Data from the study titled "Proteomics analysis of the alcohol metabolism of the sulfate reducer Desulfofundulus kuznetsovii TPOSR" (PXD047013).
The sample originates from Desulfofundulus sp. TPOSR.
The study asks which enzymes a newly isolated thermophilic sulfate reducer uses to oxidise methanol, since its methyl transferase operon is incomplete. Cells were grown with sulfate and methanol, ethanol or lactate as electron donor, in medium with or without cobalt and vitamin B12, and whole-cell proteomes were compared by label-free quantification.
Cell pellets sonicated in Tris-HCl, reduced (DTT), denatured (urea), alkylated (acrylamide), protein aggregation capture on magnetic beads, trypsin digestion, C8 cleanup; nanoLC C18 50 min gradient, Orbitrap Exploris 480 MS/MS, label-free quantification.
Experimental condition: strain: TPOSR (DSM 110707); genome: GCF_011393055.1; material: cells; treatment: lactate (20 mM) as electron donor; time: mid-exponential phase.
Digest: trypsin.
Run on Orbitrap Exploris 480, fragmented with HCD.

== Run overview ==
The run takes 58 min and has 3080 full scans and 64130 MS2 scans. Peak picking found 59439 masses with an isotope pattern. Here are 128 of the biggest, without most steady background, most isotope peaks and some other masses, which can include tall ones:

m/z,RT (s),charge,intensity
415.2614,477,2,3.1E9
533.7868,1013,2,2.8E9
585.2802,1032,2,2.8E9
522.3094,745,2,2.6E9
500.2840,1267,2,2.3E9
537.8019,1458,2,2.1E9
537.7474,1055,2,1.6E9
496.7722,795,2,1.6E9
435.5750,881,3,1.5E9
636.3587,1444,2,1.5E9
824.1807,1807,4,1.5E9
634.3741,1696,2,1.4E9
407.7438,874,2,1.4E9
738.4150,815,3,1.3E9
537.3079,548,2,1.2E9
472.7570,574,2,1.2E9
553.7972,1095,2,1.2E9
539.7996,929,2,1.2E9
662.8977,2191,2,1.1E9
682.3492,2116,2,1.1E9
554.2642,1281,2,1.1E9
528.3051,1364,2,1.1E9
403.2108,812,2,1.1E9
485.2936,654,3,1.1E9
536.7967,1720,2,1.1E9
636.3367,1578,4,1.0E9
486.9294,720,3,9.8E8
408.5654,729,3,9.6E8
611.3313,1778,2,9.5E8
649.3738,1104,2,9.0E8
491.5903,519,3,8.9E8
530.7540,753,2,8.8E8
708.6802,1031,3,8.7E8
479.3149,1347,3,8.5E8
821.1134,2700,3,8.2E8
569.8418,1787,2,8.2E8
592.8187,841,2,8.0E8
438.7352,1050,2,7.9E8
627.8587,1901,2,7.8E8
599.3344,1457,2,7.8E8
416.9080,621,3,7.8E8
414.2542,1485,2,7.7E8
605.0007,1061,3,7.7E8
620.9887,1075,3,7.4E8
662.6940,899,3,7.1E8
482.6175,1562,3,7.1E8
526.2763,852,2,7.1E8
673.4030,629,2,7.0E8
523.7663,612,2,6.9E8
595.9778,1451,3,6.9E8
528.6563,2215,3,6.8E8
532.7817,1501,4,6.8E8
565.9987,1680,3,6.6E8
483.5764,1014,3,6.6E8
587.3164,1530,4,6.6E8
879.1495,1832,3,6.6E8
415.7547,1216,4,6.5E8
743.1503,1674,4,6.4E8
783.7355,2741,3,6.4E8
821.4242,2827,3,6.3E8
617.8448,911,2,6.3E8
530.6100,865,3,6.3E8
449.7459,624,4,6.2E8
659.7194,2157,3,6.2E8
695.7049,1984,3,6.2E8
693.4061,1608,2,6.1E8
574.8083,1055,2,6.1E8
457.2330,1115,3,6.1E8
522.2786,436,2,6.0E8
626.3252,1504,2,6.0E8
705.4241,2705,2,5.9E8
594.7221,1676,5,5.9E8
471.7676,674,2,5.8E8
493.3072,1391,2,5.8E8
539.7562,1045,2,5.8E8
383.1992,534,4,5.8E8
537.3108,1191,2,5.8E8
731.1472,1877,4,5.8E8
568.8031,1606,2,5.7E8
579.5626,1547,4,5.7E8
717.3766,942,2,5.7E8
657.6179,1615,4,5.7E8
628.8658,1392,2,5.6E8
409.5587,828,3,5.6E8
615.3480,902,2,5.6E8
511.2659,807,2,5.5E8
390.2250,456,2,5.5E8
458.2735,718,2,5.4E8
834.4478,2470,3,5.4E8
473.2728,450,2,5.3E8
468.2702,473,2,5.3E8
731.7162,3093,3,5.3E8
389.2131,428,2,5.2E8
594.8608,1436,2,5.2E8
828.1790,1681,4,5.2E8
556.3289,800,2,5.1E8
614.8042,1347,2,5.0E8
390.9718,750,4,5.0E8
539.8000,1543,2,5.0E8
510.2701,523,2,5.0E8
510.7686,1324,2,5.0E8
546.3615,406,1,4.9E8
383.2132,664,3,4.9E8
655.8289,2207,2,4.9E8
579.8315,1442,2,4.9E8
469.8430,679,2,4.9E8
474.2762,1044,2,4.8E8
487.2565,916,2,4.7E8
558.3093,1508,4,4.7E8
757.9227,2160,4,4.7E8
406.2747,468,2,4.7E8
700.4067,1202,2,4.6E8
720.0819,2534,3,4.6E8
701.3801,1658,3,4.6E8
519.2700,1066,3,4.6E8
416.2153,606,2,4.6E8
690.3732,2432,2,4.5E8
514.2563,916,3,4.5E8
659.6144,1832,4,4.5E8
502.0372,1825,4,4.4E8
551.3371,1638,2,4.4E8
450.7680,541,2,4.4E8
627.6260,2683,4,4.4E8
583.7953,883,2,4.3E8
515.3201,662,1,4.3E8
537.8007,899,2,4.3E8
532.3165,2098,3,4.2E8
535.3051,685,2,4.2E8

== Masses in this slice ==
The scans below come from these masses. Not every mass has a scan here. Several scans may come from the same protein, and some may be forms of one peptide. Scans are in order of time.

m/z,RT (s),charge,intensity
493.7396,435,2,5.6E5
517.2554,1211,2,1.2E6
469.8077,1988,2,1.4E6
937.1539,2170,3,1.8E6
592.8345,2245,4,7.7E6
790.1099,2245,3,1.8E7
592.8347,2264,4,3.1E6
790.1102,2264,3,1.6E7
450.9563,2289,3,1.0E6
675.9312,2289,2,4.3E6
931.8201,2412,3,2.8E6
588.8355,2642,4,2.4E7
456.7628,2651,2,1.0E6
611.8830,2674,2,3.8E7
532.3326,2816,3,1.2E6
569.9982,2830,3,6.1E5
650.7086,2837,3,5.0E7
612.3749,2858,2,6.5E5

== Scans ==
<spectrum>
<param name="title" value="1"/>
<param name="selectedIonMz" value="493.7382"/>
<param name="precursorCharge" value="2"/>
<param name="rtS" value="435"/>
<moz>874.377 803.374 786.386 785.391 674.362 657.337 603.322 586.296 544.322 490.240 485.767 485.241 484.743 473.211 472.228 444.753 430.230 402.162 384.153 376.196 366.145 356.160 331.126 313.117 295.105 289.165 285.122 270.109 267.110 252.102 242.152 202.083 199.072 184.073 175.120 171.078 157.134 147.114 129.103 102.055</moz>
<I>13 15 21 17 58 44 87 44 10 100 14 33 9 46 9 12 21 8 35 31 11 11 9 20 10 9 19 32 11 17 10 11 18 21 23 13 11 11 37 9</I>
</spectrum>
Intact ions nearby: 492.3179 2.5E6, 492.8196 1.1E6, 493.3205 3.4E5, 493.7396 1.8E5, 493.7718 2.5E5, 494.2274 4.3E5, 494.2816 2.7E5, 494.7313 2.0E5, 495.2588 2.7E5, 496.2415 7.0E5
Shortlist: {"GGSE(-18.01)AINSNR": 0.90}
Protein: Gamma-glutamyl phosphate reductase (proA, A0A1M6FHS5, Desulfofundulus thermosubterraneus)
Matched peaks:
490.240 → y4
603.322 → y5
674.362 → y6
473.211 → y4-NH3
586.296 → y5-NH3
657.337 → y6-NH3
384.153 → b5
270.109 → internal-SE(-18.01)A
376.196 → y3
175.120 → y1
184.073 → b3-H2O
313.117 → b4
285.122 → a4
199.072 → internal-SE(-18.01)
785.391 → y7
252.102 → internal-SE(-18.01)A-H2O
171.078 → internal-SE(-18.01)-CO
356.160 → a5
202.083 → b3
366.145 → b5-H2O
295.105 → b4-H2O
472.228 → y4-H2O
289.165 → y2

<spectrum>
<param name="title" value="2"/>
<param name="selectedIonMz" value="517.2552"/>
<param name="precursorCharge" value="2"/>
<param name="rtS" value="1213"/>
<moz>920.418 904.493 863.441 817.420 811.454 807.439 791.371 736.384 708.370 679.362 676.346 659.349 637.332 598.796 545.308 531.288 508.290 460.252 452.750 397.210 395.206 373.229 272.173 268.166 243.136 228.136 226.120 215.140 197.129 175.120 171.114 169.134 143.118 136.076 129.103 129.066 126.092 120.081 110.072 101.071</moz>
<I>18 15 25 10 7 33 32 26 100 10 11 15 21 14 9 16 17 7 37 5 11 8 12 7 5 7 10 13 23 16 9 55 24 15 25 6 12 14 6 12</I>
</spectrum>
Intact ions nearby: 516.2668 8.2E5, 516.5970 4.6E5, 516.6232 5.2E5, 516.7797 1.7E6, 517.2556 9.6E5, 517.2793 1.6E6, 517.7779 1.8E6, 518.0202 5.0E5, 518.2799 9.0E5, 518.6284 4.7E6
Shortlist: {"IEDMAEGLR": 0.90}
Protein: Gamma-glutamyl phosphate reductase (proA, A0A1M6FHS5, Desulfofundulus thermosubterraneus)
Matched peaks:
791.371 → y7
920.418 → y8
175.120 → y1
215.140 → a2
676.346 → y6
545.308 → y5
243.136 → b2

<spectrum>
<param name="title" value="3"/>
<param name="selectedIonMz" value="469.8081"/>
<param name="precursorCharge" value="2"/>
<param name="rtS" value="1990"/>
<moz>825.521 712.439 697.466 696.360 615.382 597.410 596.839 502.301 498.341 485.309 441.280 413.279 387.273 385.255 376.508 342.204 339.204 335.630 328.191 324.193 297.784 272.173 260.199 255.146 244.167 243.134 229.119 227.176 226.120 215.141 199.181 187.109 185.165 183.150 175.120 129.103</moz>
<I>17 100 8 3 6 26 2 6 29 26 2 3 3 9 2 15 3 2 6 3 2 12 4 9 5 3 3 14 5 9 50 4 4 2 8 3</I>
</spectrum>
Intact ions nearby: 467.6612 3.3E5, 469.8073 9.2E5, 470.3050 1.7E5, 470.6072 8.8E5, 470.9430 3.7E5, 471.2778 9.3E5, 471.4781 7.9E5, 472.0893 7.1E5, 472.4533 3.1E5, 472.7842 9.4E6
Shortlist: {"LLDVLIPR": 0.99}
Protein: Gamma-glutamyl phosphate reductase (proA, A0A1M6FHS5, Desulfofundulus thermosubterraneus)
Matched peaks:
712.439 → y6
199.181 → a2
498.341 → y4
597.410 → y5
825.521 → y7
342.204 → b3
227.176 → b2
272.173 → y2
385.255 → y3
255.146 → y2-NH3
175.120 → y1
328.191 → internal-LDV
229.119 → internal-LD
324.193 → b3-H2O

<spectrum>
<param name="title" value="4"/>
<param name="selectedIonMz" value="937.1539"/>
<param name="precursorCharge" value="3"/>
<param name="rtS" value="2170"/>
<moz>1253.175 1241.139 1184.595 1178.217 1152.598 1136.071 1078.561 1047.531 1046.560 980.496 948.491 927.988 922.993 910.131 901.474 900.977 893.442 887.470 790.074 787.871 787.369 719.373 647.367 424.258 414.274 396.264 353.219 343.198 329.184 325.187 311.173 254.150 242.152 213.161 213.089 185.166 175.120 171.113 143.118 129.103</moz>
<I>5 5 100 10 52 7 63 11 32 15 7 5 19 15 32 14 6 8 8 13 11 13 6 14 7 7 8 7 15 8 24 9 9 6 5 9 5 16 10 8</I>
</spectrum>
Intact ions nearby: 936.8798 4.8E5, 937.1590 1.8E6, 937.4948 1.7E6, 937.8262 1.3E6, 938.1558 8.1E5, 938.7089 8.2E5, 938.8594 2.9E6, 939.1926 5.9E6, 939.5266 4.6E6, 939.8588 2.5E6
Shortlist: {"AVASLPDPVGEVESM(+15.99)W(+15.99)LRPNGLQVGR": 0.35}
Protein: Gamma-glutamyl phosphate reductase (proA, A0A1M6FHS5, Desulfofundulus thermosubterraneus), if the peptide is right
Matched peaks:
1184.595 → y21^2+
1078.561 → y19^2+
1152.598 → y21-CH4SO^2+
1046.560 → y19-CH4SO^2+
311.173 → b4-H2O
171.113 → b2
980.496 → y17^2+
329.184 → b4
424.258 → b5-H2O
143.118 → a2
254.150 → internal-PVG
242.152 → b3
887.470 → y15^2+
1136.071 → y20^2+
948.491 → y17-CH4SO^2+
175.120 → y1
213.089 → internal-PD
1241.139 → y22^2+

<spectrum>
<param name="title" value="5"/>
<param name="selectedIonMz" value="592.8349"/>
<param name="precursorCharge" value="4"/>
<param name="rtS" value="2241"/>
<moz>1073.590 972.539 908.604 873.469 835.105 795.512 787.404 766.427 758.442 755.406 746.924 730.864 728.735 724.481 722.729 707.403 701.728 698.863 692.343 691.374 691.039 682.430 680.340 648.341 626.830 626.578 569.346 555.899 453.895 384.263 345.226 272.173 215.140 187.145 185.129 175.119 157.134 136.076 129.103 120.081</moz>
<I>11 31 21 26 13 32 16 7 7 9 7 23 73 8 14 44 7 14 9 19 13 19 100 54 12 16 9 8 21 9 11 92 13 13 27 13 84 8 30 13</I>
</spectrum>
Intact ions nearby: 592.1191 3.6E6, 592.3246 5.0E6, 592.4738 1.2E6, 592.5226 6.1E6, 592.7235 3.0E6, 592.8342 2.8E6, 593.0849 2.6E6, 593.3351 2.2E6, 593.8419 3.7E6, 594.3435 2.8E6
Shortlist: {"ALIDRLLLTPGRIEDM(+15.99)AEGLR": 0.99}
Protein: Gamma-glutamyl phosphate reductase (proA, A0A1M6FHS5, Desulfofundulus thermosubterraneus)
Matched peaks:
680.340 → y12^2+
157.134 → a2
728.735 → y19^3+
648.341 → y12-CH4SO^2+
795.512 → b7
185.129 → b2
730.864 → y13^2+
453.895 → y12^3+
682.430 → b6
691.374 → y18^3+ isotope
787.404 → y14^2+
698.863 → y13-CH4SO^2+
215.140 → internal-LT
187.145 → internal-LT-CO
175.119 → y1
691.039 → y18^3+
345.226 → y3
755.406 → y14-CH4SO^2+
569.346 → b5
692.343 → y6
766.427 → y20^3+

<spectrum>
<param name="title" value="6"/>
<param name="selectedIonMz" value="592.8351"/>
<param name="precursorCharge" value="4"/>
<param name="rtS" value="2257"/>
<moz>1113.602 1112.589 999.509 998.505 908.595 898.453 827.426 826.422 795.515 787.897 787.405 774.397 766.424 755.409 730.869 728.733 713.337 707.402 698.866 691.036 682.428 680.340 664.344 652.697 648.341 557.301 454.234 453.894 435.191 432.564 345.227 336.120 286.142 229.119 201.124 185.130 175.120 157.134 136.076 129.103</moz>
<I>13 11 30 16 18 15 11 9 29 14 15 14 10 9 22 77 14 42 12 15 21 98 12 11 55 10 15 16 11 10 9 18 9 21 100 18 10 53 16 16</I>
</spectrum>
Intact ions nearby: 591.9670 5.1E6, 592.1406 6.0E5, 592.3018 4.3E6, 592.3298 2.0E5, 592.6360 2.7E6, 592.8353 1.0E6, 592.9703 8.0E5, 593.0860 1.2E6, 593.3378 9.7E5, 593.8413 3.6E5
The same precursor as scan 5 and at about the same time. The peaks in common include scan 5's y3, y12^2+, y12^3+, y13^2+, y14^2+, y18^3+, y19^3+ and y20^3+.
Shortlist: {"ALIDRLLLTPGRIEDM(+15.99)AEGLR": 0.99}
Protein: Gamma-glutamyl phosphate reductase (proA, A0A1M6FHS5, Desulfofundulus thermosubterraneus)
Matched peaks:
680.340 → y12^2+
728.733 → y19^3+
648.341 → y12-CH4SO^2+
157.134 → a2
795.515 → b7
730.869 → y13^2+
682.428 → b6
185.130 → b2
908.595 → b8
453.894 → y12^3+
787.405 → y14^2+
691.036 → y18^3+
698.866 → y13-CH4SO^2+
652.697 → y17^3+
175.120 → y1
766.424 → y20^3+
345.227 → y3
755.409 → y14-CH4SO^2+
Likely co-fragmented peptide: DLGYDVITAINATHDR (3+, m/z 591.97): b2 229.119, b3 286.142, y6 713.337, y7 826.422, y9 998.505

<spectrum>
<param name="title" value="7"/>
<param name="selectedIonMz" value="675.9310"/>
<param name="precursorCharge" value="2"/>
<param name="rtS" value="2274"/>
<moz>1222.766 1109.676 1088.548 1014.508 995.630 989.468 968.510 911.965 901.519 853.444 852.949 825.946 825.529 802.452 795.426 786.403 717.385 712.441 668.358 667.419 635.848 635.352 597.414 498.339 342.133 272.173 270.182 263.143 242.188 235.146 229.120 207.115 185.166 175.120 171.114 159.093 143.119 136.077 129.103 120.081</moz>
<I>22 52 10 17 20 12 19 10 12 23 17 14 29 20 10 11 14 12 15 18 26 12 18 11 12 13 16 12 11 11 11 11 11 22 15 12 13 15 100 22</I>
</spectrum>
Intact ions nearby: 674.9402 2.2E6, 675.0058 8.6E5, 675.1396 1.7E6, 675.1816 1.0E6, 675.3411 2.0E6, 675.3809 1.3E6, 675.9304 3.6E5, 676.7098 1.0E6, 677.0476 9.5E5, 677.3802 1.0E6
Against scan 3, the neutral mass is about 412.25 Da heavier. The peaks in common include that scan's y1, y2, y4, y5, y6 and y7.
Shortlist: {"KLNGLLDVLIPR": 0.99}
Protein: Gamma-glutamyl phosphate reductase (proA, A0A1M6FHS5, Desulfofundulus thermosubterraneus)
Matched peaks:
1109.676 → y10
825.529 → y7
1222.766 → y11
175.120 → y1
995.630 → y9
597.414 → y5
667.419 → precursor-NH3^2+
272.173 → y2
712.441 → y6
498.339 → y4
242.188 → b2

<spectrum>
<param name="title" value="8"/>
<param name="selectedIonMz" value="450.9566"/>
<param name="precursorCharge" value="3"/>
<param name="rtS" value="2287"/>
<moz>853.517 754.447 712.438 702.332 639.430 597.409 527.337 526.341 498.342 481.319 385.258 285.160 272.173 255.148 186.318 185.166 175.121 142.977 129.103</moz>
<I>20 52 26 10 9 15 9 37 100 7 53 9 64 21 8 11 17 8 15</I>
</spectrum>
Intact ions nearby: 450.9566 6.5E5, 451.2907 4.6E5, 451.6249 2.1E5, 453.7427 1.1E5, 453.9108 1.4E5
The same neutral mass as scan 7, in a different charge state and at about the same time. The peaks in common include scan 7's y1, y2, y4, y5 and y6.
Shortlist: {"KLNGLLDVLIPR": 0.99}
Protein: Gamma-glutamyl phosphate reductase (proA, A0A1M6FHS5, Desulfofundulus thermosubterraneus)
Matched peaks:
498.342 → y4
272.173 → y2
385.258 → y3
754.447 → b7
526.341 → b5
712.438 → y6
255.148 → y2-NH3
853.517 → b8
175.121 → y1
597.409 → y5
639.430 → b6
481.319 → y4-NH3

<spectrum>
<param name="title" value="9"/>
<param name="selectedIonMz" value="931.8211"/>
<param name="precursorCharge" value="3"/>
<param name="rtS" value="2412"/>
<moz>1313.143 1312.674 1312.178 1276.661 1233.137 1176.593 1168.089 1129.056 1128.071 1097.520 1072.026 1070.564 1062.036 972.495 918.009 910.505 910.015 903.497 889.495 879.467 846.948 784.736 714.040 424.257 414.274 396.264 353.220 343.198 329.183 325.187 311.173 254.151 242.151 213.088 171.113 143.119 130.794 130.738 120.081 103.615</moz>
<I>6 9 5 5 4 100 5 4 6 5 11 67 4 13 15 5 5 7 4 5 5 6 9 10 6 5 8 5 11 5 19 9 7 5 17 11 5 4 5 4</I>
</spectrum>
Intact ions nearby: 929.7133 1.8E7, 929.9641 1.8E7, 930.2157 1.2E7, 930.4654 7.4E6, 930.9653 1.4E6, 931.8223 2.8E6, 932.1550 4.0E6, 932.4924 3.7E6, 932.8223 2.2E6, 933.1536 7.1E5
Shortlist: {"AVASLPDPVGEVESM(+15.99)WLRPNGLQVGR": 0.90}
Protein: Gamma-glutamyl phosphate reductase (proA, A0A1M6FHS5, Desulfofundulus thermosubterraneus)
Matched peaks:
1176.593 → y21^2+
1070.564 → y19^2+
311.173 → b4-H2O
171.113 → b2
972.495 → y17^2+
143.119 → a2
329.183 → b4
424.257 → b5-H2O
1312.674 → y24^2+ isotope
254.151 → internal-PVG
242.151 → b3
1128.071 → y20^2+
1168.089 → b22^2+
879.467 → y15^2+
1312.178 → y24^2+
213.088 → internal-PD
1276.661 → y23^2+
1233.137 → y22^2+
1062.036 → y19-NH3^2+
889.495 → b10-H2O

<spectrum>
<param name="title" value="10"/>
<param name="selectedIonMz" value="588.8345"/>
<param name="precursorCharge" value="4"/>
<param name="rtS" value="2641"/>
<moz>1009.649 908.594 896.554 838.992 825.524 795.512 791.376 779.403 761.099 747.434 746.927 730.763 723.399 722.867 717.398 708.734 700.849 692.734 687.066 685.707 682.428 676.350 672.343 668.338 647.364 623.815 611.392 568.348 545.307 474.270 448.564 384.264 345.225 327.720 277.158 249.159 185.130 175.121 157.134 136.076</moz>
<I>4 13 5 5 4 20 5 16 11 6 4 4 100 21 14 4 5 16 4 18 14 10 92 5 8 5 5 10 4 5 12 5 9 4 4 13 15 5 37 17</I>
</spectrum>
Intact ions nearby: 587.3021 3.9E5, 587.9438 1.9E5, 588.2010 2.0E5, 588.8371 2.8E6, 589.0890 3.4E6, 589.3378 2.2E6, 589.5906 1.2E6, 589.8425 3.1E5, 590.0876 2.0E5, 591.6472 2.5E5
Relative to scan 5, the neutral mass is about 16.00 Da lighter. Shared peaks include scan 5's b2, b6, b7, y1 and y3. Moved by the same mass, divided by the ion's charge: that scan's y6 to 676.350, y12^2+ to 672.343, y12^3+ to 448.564, y13^2+ to 722.867, y14^2+ to 779.403.
Shortlist: {"ALIDRLLLTPGRIEDMAEGLR": 0.99}
Protein: Gamma-glutamyl phosphate reductase (proA, A0A1M6FHS5, Desulfofundulus thermosubterraneus)
Matched peaks:
723.399 → y19^3+
672.343 → y12^2+
157.134 → a2
722.867 → y13^2+
795.512 → b7
685.707 → y18^3+
779.403 → y14^2+
185.130 → b2
682.428 → b6
908.594 → b8
448.564 → y12^3+
761.099 → y20^3+
676.350 → y6
345.225 → y3
647.364 → y17^3+
175.121 → y1
668.338 → internal-PGRIED
474.270 → y4
791.376 → y7
623.815 → y11^2+
838.992 → b15^2+
545.307 → y5
1009.649 → b9

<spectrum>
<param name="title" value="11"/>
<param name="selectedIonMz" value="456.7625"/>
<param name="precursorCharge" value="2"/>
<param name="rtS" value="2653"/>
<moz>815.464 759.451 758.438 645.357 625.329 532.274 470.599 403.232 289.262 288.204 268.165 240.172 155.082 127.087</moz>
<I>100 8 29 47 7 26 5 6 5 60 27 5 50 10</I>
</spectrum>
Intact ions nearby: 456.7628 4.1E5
Shortlist: {"PGLLEDLR": 0.99}
Protein: Gamma-glutamyl phosphate reductase (proA, A0A1M6FHS5, Desulfofundulus thermosubterraneus)
Matched peaks:
815.464 → y7
288.204 → y2
155.082 → b2
645.357 → y5
758.438 → y6
268.165 → b3
532.274 → y4
127.087 → a2
403.232 → y3
240.172 → a3

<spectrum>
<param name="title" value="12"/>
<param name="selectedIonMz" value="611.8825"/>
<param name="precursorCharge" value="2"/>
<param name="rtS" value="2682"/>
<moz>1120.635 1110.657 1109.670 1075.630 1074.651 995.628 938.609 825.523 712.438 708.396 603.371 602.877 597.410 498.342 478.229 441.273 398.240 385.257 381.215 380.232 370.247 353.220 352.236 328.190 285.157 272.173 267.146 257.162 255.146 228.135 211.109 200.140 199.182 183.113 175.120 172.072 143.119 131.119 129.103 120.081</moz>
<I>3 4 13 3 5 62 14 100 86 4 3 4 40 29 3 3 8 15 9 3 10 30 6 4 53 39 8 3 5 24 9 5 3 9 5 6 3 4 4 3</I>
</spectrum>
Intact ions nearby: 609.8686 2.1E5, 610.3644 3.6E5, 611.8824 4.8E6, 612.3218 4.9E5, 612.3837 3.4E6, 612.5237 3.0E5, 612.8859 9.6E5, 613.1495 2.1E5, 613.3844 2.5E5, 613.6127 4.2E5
Relative to scan 7, the neutral mass is about 128.10 Da lighter. Recurring here: that scan's y1, y2, y4, y5, y6, y7, y9 and y10.
Shortlist: {"LNGLLDVLIPR": 0.99}
Protein: Gamma-glutamyl phosphate reductase (proA, A0A1M6FHS5, Desulfofundulus thermosubterraneus)
Matched peaks:
825.523 → y7
712.438 → y6
995.628 → y9
285.157 → b3
597.410 → y5
272.173 → y2
498.342 → y4
228.135 → b2
385.257 → y3
938.609 → y8
1109.670 → y10
370.247 → a4
381.215 → b4-NH3
211.109 → b2-NH3
267.146 → b3-H2O
398.240 → b4
172.072 → internal-NG
200.140 → a2
175.120 → y1
255.146 → y2-NH3
602.877 → precursor-H2O^2+
708.396 → b7-NH3
328.190 → internal-LDV
380.232 → b4-H2O
441.273 → internal-LLDV
257.162 → a3
603.371 → precursor-NH3^2+

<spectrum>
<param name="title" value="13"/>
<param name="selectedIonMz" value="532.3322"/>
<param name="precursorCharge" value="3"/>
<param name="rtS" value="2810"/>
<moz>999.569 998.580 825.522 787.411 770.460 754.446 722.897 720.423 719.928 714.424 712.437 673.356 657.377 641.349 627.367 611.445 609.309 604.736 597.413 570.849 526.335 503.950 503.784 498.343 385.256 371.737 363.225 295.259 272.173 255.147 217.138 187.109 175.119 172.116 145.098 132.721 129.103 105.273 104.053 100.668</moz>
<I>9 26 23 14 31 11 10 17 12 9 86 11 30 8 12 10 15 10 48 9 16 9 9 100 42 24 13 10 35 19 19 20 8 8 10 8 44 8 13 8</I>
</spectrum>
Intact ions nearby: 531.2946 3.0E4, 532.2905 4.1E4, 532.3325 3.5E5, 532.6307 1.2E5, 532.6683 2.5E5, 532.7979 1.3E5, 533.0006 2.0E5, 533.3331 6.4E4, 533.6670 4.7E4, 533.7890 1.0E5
Compared with scan 8, the neutral mass is about 244.13 Da heavier. The peaks in common include scan 8's y1, y2, y3, y4, y5 and y6. Shifted by that mass: scan 8's b5 to 770.460 (b7 here), b7 to 998.580 (b9 here).
Shortlist: {"MLKLNGLLDVLIPR": 0.99}
Protein: Gamma-glutamyl phosphate reductase (proA, A0A1M6FHS5, Desulfofundulus thermosubterraneus)
Matched peaks:
498.343 → y4
712.437 → y6
597.413 → y5
385.256 → y3
272.173 → y2
770.460 → b7
657.377 → b6
998.580 → b9
825.522 → y7
255.147 → y2-NH3
217.138 → a2
104.053 → imm. M
175.119 → y1

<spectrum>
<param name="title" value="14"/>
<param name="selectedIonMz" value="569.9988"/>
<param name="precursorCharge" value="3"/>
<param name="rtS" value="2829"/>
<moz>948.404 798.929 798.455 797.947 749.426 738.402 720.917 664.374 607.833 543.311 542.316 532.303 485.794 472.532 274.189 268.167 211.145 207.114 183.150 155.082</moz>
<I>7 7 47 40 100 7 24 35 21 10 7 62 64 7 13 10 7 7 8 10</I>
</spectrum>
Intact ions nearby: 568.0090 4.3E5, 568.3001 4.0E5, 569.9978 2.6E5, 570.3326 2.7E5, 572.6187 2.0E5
Shortlist: {"LPGLLEDLRAAGVEVR": 0.99}
Protein: Gamma-glutamyl phosphate reductase (proA, A0A1M6FHS5, Desulfofundulus thermosubterraneus)
Matched peaks:
749.426 → y14^2+
485.794 → y9^2+
532.303 → y15^3+
798.455 → y15^2+ isotope
797.947 → y15^2+
664.374 → y12^2+
720.917 → y13^2+
607.833 → y11^2+
274.189 → y2
155.082 → internal-PG
268.167 → b3
543.311 → y10^2+
183.150 → a2
211.145 → b2
738.402 → b7

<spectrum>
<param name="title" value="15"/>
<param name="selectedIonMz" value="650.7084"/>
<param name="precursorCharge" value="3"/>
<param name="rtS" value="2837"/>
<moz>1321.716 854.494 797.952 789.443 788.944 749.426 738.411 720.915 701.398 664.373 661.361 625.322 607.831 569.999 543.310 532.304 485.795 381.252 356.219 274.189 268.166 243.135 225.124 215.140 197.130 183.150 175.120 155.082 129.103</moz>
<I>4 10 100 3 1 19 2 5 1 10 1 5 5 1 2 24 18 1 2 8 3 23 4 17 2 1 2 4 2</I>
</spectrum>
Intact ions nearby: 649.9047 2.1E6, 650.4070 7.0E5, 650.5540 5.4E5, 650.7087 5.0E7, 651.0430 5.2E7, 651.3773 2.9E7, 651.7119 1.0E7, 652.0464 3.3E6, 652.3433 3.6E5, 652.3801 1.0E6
Relative to scan 14, the neutral mass is about 242.13 Da heavier. Recurring here: scan 14's y9^2+, y10^2+, y11^2+, y12^2+, y13^2+, y14^2+, y15^2+ and y15^3+.
Shortlist: {"ELLPGLLEDLRAAGVEVR": 0.99}
Protein: Gamma-glutamyl phosphate reductase (proA, A0A1M6FHS5, Desulfofundulus thermosubterraneus)
Matched peaks:
797.952 → y15^2+
532.304 → y15^3+
243.135 → b2
749.426 → y14^2+
485.795 → y9^2+
215.140 → a2
664.373 → y12^2+
854.494 → y16^2+
274.189 → y2
720.915 → y13^2+
607.831 → y11^2+
625.322 → internal-PGLLED
155.082 → internal-PG
225.124 → b2-H2O
268.166 → internal-LPG
789.443 → y15-NH3^2+
175.120 → y1
356.219 → b3
543.310 → y10^2+
569.999 → y16^3+
788.944 → y15-H2O^2+
701.398 → y7
381.252 → internal-LLPG

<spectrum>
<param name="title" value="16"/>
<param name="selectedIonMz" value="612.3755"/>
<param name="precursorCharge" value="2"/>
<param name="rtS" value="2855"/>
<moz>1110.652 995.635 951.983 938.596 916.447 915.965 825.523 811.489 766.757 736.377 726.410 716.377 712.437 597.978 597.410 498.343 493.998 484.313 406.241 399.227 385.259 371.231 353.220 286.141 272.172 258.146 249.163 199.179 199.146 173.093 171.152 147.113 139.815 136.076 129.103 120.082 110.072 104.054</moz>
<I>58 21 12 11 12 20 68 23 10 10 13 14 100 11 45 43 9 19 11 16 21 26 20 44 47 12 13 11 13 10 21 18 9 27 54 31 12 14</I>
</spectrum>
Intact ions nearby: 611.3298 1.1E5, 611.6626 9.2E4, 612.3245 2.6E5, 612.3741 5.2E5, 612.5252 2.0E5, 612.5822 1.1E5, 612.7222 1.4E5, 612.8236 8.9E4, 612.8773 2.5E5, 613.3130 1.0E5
Compared with scan 12, the neutral mass is about 0.99 Da heavier. The peaks in common include scan 12's y2, y3, y4, y5, y6, y7, y8 and y9. Moved by the same mass: scan 12's b3 to 286.141, b4 to 399.227, y10 to 1110.652.
Shortlist: {"LN(+0.98)GLLDVLIPR": 0.99}
Protein: Gamma-glutamyl phosphate reductase (proA, A0A1M6FHS5, Desulfofundulus thermosubterraneus)
Matched peaks:
712.437 → y6
825.523 → y7
1110.652 → y10
272.172 → y2
597.410 → y5
286.141 → b3
498.343 → y4
371.231 → a4
385.259 → y3
995.635 → y9
399.227 → b4
726.410 → b7
258.146 → a3
938.596 → y8

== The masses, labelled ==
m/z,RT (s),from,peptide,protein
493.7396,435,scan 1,GGSE(-18.01)AINSNR,proA
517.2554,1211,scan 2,IEDMAEGLR,proA
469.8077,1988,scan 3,LLDVLIPR,proA
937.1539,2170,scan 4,AVASLPDPVGEVESM(+15.99)W(+15.99)LRPNGLQVGR (only a guess),"proA, if the peptide is right"
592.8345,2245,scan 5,ALIDRLLLTPGRIEDM(+15.99)AEGLR,proA
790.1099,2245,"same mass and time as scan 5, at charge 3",ALIDRLLLTPGRIEDM(+15.99)AEGLR,proA
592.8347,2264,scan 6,ALIDRLLLTPGRIEDM(+15.99)AEGLR,proA
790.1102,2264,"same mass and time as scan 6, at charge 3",ALIDRLLLTPGRIEDM(+15.99)AEGLR,proA
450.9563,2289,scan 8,KLNGLLDVLIPR,proA
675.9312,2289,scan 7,KLNGLLDVLIPR,proA
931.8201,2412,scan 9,AVASLPDPVGEVESM(+15.99)WLRPNGLQVGR,proA
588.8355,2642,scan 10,ALIDRLLLTPGRIEDMAEGLR,proA
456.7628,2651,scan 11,PGLLEDLR,proA
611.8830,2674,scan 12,LNGLLDVLIPR,proA
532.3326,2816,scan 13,MLKLNGLLDVLIPR,proA
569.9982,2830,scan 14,LPGLLEDLRAAGVEVR,proA
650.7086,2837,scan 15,ELLPGLLEDLRAAGVEVR,proA
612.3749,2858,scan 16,LN(+0.98)GLLDVLIPR,proA

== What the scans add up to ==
- Scans 1, 2, 3, 5, 6, 7, 8, 9, 10, 11, 12, 13, 14, 15 and 16: 11 peptides of Gamma-glutamyl phosphate reductase (proA, A0A1M6FHS5, Desulfofundulus thermosubterraneus). These scans cover residues 68-114, 151-160, 194-207 and 275-292 of its 420 residues. Scan 4 may belong here too.